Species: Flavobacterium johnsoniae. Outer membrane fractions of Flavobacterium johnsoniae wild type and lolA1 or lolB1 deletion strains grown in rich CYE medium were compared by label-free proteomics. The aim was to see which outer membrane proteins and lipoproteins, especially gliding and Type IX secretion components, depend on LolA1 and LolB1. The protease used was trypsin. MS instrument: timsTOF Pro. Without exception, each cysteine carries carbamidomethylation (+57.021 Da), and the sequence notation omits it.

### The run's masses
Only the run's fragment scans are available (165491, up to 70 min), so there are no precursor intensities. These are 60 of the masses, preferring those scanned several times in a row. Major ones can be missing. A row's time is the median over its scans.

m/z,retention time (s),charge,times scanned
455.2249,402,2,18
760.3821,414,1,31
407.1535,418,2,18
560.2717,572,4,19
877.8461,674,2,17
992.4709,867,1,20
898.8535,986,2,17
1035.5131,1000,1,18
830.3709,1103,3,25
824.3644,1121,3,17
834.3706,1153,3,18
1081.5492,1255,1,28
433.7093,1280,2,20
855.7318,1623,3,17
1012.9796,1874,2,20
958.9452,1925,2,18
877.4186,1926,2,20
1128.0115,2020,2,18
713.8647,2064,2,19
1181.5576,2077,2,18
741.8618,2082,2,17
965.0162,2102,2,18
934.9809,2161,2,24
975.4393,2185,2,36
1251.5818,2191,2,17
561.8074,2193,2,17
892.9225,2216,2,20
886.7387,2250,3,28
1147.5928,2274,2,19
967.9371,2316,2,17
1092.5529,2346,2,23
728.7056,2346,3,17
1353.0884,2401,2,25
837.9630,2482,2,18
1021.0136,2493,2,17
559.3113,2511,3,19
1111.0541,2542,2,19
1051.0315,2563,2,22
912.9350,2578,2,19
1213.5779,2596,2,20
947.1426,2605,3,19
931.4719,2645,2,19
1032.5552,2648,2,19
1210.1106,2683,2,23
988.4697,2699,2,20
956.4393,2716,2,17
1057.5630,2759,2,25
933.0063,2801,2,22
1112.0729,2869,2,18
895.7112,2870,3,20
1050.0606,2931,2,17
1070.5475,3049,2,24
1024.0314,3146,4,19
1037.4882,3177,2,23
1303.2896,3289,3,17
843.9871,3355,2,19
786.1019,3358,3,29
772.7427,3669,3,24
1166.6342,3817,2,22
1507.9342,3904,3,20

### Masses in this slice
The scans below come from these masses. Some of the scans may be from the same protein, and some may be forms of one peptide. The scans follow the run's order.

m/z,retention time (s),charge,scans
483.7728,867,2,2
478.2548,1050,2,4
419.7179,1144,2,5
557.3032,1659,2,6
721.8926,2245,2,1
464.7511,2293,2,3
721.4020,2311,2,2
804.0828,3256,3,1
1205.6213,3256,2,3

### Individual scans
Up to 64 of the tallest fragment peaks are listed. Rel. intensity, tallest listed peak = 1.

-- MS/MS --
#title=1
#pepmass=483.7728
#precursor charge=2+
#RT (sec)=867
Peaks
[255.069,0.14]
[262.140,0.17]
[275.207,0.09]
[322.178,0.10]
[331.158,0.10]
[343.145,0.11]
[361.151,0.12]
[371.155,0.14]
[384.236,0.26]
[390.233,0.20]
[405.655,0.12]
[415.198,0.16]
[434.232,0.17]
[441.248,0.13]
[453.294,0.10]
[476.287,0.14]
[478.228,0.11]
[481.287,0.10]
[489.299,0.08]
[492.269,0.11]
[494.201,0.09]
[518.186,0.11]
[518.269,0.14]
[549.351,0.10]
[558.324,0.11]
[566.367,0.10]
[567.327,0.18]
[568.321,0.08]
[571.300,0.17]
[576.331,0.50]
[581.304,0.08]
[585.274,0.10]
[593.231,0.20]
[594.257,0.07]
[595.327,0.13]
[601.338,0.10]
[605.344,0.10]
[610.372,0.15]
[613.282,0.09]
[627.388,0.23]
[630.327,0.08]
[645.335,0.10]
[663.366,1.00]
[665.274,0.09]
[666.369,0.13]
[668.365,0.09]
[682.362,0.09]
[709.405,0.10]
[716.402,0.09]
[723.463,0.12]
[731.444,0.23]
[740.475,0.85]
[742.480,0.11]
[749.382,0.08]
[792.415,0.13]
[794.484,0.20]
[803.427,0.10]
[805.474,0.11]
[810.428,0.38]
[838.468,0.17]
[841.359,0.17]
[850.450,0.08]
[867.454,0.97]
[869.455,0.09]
Peptide candidates: {"VGFSSVDKK": "highly likely, 90%"}
Ions assigned: {"275.21": "y2", "390.23": "y3", "434.23": "y8++", "478.23": "b5", "489.30": "y4", "558.32": "y5-H2O", "576.33": "y5", "663.37": "y6", "792.42": "y7-H2O", "810.43": "y7", "867.45": "y8"}

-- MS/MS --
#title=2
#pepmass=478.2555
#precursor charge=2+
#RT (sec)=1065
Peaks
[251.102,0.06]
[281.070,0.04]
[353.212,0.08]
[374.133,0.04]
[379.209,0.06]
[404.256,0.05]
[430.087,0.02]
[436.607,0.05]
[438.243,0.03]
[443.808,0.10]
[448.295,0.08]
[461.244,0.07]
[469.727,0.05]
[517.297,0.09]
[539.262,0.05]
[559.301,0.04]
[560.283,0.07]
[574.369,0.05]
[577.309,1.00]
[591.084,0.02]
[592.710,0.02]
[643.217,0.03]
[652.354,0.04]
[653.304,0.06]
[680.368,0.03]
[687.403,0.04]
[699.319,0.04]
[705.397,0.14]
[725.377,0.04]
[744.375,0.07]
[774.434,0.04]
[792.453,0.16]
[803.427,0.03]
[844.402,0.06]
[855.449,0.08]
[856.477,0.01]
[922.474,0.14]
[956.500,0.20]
Peptide candidates: no peptide assigned

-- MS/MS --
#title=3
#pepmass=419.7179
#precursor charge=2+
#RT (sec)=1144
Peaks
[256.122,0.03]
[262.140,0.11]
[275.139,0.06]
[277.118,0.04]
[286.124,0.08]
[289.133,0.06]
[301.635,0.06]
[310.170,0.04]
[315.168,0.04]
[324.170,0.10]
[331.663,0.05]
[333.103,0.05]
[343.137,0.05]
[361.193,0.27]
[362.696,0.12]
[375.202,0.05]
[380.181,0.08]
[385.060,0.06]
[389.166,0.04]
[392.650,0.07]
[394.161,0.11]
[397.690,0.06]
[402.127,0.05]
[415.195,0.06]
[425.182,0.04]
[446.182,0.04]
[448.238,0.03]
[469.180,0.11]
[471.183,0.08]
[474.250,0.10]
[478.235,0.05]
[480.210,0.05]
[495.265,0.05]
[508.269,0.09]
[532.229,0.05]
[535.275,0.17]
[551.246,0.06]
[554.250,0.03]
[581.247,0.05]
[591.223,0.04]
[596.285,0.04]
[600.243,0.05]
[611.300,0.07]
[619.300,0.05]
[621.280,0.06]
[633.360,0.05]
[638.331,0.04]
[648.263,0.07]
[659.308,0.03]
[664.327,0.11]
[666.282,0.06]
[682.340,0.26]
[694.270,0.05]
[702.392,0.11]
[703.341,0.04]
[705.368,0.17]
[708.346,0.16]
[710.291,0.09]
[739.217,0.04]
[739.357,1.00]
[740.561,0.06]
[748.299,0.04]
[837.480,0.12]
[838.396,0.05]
Peptide candidates: {"VGFSSVDK": "almost certain, 99%"}
Ions assigned: {"262.14": "y2", "389.17": "int(SSVD)", "448.24": "y4", "478.24": "b5", "535.28": "y5", "664.33": "y6-H2O", "682.34": "y6", "739.36": "y7"}

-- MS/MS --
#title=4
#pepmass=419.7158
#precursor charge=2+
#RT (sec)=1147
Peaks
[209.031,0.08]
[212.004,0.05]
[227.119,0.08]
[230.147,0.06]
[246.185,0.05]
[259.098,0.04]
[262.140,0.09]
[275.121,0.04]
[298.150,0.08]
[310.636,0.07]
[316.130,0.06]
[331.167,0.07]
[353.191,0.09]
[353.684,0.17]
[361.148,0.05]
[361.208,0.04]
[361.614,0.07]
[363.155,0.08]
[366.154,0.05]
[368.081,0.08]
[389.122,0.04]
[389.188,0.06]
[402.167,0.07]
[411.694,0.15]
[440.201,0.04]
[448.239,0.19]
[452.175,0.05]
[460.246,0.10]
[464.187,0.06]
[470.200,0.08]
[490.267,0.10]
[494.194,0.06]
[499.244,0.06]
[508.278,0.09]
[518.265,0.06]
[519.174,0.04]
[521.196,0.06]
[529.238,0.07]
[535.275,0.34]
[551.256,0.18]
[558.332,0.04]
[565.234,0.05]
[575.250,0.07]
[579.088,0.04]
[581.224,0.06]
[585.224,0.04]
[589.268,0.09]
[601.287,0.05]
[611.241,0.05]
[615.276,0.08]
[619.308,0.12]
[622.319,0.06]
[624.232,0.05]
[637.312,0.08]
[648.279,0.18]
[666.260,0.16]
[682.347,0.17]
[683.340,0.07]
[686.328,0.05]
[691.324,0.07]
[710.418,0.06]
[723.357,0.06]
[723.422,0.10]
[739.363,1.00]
The same precursor as scan 3 and at about the same time. The peaks in common include that scan's y2, y4, y5, y6 and y7.
Peptide candidates: {"VGFSSVDK": "almost certain, 99%"}
Ions assigned: {"262.14": "y2", "361.21": "y3", "448.24": "y4", "535.28": "y5", "682.35": "y6", "739.36": "y7"}

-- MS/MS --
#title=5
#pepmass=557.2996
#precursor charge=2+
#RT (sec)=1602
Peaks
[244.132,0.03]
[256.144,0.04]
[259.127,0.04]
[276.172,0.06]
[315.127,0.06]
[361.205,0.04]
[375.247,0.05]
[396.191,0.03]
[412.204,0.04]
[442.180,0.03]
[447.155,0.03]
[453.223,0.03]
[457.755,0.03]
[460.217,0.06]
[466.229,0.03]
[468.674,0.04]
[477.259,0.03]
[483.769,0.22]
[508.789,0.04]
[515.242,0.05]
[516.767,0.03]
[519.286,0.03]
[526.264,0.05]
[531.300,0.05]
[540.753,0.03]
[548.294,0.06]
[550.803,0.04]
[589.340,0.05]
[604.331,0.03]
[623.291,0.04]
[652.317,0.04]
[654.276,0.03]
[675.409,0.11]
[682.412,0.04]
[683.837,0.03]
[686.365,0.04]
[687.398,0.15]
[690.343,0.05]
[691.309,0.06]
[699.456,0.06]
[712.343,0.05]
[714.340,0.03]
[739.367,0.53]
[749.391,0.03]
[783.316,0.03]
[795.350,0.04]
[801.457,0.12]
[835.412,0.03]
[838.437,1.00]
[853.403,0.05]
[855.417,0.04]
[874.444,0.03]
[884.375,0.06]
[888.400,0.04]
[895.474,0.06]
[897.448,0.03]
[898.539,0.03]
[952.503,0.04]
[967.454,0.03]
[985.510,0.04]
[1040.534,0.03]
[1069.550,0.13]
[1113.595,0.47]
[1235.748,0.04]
Peptide candidates: {"FKVGFSSVDK": "highly likely, 90%"}
Ions assigned: {"244.13": "y2-H2O", "276.17": "b2", "483.77": "y9++", "548.29": "precursor-H2O++", "739.37": "y7", "838.44": "y8", "1113.60": "precursor"}

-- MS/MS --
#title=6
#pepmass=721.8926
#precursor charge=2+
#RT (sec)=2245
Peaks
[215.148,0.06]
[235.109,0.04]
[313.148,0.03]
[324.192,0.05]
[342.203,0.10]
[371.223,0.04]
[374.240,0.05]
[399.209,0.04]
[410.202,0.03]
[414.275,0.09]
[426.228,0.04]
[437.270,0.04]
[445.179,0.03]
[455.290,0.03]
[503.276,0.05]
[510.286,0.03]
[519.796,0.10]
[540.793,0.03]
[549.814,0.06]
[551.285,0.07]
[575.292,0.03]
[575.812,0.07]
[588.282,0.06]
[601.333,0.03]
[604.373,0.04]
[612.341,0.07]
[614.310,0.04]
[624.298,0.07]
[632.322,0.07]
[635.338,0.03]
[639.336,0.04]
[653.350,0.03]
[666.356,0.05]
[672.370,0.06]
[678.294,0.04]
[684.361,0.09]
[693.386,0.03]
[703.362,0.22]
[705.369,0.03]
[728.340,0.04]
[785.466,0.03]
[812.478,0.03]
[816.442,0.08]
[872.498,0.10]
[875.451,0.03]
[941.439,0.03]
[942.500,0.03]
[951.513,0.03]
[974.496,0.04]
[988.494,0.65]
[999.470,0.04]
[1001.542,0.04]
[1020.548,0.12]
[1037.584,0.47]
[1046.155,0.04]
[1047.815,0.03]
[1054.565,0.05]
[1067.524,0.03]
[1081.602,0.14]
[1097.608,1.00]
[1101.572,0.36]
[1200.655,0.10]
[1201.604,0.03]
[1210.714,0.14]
Peptide candidates: {"ELVLN[Deamidated]GIAEENIK": "almost certain, 98%"}
Ions assigned: {"324.19": "b3-H2O", "342.20": "b3", "374.24": "y3", "437.27": "b4-H2O", "455.29": "b4", "503.28": "y4", "551.29": "y10++", "614.31": "y5-H2O", "632.32": "y5", "703.36": "y6", "816.44": "y7", "988.49": "y9", "1101.57": "y10", "1200.66": "y11"}

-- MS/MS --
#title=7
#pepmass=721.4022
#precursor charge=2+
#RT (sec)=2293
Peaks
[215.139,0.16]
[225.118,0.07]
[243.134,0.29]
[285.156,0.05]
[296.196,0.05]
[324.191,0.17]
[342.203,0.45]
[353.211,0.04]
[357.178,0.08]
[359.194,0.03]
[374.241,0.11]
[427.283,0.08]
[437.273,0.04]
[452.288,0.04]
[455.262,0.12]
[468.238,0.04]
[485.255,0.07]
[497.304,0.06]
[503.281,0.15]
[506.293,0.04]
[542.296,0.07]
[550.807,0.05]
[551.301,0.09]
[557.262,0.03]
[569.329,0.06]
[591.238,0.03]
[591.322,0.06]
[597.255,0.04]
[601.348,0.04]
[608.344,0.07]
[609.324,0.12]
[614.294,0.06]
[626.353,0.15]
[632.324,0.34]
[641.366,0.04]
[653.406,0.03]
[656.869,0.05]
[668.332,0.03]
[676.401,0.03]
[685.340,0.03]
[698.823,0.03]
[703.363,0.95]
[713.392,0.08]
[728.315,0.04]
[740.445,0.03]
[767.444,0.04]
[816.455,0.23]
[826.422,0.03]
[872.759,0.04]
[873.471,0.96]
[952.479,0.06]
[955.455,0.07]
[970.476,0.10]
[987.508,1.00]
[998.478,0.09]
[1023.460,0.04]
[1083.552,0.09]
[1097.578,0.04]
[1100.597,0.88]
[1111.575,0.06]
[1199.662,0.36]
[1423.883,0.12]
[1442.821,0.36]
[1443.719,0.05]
Compared with scan 6, this peptide measures about 0.98 Da lighter. Recurring here: that scan's b3, y3, y4, y5, y6 and y7. Shifted by that mass, divided by the ion's charge: that scan's y9 to 987.51, y10 to 1100.60, y10++ to 550.81, y11 to 1199.66.
Peptide candidates: {"ELVLNGIAEENIK": "almost certain, 99%"}
Ions assigned: {"215.14": "a2", "243.13": "b2", "285.16": "int(LNG)", "324.19": "b3-H2O", "342.20": "b3", "357.18": "int(ENI)", "374.24": "y3", "437.27": "b4-H2O", "485.26": "y9-H2O++", "503.28": "y4", "542.30": "y10-NH3++", "550.81": "y10++", "569.33": "b5", "591.32": "y11-H2O++", "608.34": "b6-H2O", "609.32": "b6-NH3", "626.35": "b6", "632.32": "y5", "656.87": "y12++", "703.36": "y6", "816.46": "y7", "873.47": "y8", "970.48": "y9-NH3", "987.51": "y9", "1100.60": "y10", "1199.66": "y11"}

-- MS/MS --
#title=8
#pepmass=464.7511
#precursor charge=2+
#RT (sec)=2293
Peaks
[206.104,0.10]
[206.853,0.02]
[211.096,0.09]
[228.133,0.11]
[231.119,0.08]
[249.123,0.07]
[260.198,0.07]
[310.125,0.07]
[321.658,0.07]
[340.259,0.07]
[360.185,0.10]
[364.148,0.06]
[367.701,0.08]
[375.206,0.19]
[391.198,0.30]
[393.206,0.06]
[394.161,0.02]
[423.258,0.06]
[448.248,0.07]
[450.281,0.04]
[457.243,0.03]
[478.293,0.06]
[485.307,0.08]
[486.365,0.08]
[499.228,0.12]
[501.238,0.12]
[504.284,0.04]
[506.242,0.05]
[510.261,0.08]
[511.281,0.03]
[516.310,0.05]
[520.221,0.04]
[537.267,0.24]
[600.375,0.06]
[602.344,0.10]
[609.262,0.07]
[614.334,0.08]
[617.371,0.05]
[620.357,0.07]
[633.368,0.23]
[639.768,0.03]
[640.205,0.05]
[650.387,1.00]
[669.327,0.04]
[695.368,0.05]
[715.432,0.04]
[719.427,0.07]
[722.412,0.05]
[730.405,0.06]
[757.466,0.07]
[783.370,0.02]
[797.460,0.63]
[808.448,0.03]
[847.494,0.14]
Peptide candidates: {"MFLNYIK": "highly likely, 95%"}
Ions assigned: {"260.20": "y2", "391.20": "int(LNY)", "423.26": "y3", "504.28": "int(LNYI)", "506.24": "b4", "633.37": "y5-NH3", "650.39": "y5", "797.46": "y6"}

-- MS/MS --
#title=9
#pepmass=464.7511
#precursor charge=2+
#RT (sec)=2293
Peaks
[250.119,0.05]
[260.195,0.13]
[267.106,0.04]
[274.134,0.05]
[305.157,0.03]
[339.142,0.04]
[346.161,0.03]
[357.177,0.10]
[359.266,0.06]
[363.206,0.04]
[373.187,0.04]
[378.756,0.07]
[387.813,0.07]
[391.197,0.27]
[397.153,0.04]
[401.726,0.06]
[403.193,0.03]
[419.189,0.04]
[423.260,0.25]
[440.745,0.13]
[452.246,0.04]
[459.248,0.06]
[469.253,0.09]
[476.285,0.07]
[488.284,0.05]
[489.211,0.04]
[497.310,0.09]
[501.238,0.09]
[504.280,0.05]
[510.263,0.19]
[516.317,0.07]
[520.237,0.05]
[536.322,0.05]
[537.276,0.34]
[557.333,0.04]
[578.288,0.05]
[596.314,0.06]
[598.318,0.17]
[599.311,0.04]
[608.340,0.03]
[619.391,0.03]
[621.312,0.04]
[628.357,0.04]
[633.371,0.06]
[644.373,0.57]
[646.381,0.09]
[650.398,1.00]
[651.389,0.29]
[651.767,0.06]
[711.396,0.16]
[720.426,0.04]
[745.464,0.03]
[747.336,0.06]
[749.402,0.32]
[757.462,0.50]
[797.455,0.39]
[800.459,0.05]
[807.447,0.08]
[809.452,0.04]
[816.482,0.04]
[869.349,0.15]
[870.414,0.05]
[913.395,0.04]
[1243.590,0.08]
Same precursor as scan 8 and at about the same time. Shared peaks include scan 8's y2, y3, y5 and y6.
Peptide candidates: {"MFLNYIK": "highly likely, 90%"}
Ions assigned: {"260.20": "y2", "391.20": "int(LNY)", "423.26": "y3", "489.21": "b4-NH3", "504.28": "int(LNYI)", "633.37": "y5-NH3", "650.40": "y5", "797.46": "y6"}

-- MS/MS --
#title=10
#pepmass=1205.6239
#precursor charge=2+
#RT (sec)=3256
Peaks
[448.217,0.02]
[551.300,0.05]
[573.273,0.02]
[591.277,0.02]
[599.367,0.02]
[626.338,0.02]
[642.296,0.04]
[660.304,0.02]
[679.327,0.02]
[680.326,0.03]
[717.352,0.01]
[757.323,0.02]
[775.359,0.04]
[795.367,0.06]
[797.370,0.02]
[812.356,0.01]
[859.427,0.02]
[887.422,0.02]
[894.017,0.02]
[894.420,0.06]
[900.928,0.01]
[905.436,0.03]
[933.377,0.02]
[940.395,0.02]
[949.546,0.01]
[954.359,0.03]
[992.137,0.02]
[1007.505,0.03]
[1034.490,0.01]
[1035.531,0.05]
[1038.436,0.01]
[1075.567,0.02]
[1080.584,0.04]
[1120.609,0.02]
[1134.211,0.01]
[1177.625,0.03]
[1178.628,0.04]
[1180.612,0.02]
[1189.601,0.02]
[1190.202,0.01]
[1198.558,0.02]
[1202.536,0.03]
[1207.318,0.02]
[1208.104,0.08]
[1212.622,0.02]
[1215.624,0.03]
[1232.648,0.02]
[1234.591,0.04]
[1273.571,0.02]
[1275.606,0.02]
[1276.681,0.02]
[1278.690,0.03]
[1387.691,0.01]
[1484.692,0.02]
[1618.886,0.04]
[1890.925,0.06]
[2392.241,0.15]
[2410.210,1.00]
Peptide candidates: {"NEVFTSNIQTVGLLVDETQFR": "almost certain, 99%"}
Ions assigned: {"551.30": "y4", "573.27": "b5-H2O", "591.28": "b5", "660.30": "b6-H2O", "680.33": "y5", "795.37": "y6", "887.42": "b8-H2O", "894.42": "y7", "905.44": "b8", "1007.51": "y8", "1075.57": "y19-NH3++", "1120.61": "y9", "1177.63": "y10", "1178.63": "y10 iso1", "1215.62": "b11-H2O", "1276.68": "y11", "1618.89": "y14", "2410.21": "precursor"}

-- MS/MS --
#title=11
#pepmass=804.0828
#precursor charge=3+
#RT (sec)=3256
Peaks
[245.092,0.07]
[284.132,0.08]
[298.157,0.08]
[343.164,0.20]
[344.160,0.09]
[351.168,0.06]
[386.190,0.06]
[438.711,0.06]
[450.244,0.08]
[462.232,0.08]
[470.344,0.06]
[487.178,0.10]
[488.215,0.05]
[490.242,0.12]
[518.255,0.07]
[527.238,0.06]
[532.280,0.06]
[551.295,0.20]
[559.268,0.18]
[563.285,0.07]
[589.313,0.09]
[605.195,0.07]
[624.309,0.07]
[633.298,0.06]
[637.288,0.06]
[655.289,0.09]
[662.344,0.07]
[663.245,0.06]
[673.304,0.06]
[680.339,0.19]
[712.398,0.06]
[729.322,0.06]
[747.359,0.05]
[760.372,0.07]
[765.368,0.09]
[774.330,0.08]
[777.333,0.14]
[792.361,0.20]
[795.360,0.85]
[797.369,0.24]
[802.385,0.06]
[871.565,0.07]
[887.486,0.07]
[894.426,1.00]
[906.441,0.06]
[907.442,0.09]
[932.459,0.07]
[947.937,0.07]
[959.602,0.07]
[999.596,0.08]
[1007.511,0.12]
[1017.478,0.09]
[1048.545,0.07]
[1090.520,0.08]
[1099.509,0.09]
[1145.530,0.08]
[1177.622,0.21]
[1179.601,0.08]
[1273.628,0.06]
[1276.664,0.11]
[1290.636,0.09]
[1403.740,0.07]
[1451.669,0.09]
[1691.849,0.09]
The same neutral mass as scan 10, at another charge and at about the same time. Shared peaks include scan 10's y4, y5, y6, y7, y8 and y10.
Peptide candidates: {"NEVFTSNIQTVGLLVDETQFR": "almost certain, 99%"}
Ions assigned: {"343.16": "b3", "438.71": "y7-H2O++", "450.24": "y3", "551.30": "y4", "589.31": "y10++", "680.34": "y5", "774.33": "b7-H2O", "792.36": "b7", "795.36": "y6", "894.43": "y7", "1007.51": "y8", "1177.62": "y10", "1273.63": "b12-NH3", "1290.64": "b12", "1403.74": "b13"}

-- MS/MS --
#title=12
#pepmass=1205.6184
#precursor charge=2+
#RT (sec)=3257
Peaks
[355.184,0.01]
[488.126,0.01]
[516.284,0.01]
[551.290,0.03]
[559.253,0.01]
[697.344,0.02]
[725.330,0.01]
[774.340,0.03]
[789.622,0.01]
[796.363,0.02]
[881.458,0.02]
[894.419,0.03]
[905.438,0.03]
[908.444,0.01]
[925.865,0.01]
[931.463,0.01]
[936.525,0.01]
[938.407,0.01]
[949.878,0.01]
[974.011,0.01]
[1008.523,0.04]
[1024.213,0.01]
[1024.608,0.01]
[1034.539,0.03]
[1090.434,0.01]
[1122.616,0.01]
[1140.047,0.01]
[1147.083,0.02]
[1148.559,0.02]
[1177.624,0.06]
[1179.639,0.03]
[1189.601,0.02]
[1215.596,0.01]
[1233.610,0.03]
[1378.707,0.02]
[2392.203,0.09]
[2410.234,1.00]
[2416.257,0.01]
The same neutral mass as scan 11, in a different charge state and at about the same time. Recurring here: scan 11's y4, y7 and y10.
Peptide candidates: {"NEVFTSNIQTVGLLVDETQFR": "highly likely, 90%"}
Ions assigned: {"551.29": "y4", "774.34": "b7-H2O", "894.42": "y7", "905.44": "b8", "1034.54": "y18++", "1177.62": "y10", "1215.60": "b11-H2O", "1233.61": "b11", "2410.23": "precursor"}

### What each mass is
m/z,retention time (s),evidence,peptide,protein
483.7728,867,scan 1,VGFSSVDKK,Uncharacterized protein (A5FE83)
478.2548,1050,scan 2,unlabelled,-
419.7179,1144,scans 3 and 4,VGFSSVDK,Uncharacterized protein (A5FE83)
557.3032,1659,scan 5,FKVGFSSVDK,Uncharacterized protein (A5FE83)
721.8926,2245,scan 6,ELVLN[Deamidated]GIAEENIK,Uncharacterized protein (A5FE83)
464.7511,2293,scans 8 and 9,MFLNYIK,Uncharacterized protein (A5FE83)
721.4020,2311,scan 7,ELVLNGIAEENIK,Uncharacterized protein (A5FE83)
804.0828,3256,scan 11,NEVFTSNIQTVGLLVDETQFR,Uncharacterized protein (A5FE83)
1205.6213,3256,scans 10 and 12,NEVFTSNIQTVGLLVDETQFR,Uncharacterized protein (A5FE83)

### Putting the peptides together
- Scans 1, 3, 4, 5, 6, 7, 8, 9, 10, 11 and 12: 6 peptides of Uncharacterized protein (Fjoh_3471, A5FE83). These scans cover residues 1-7, 24-44, 52-64 and 132-142 of its 170 residues.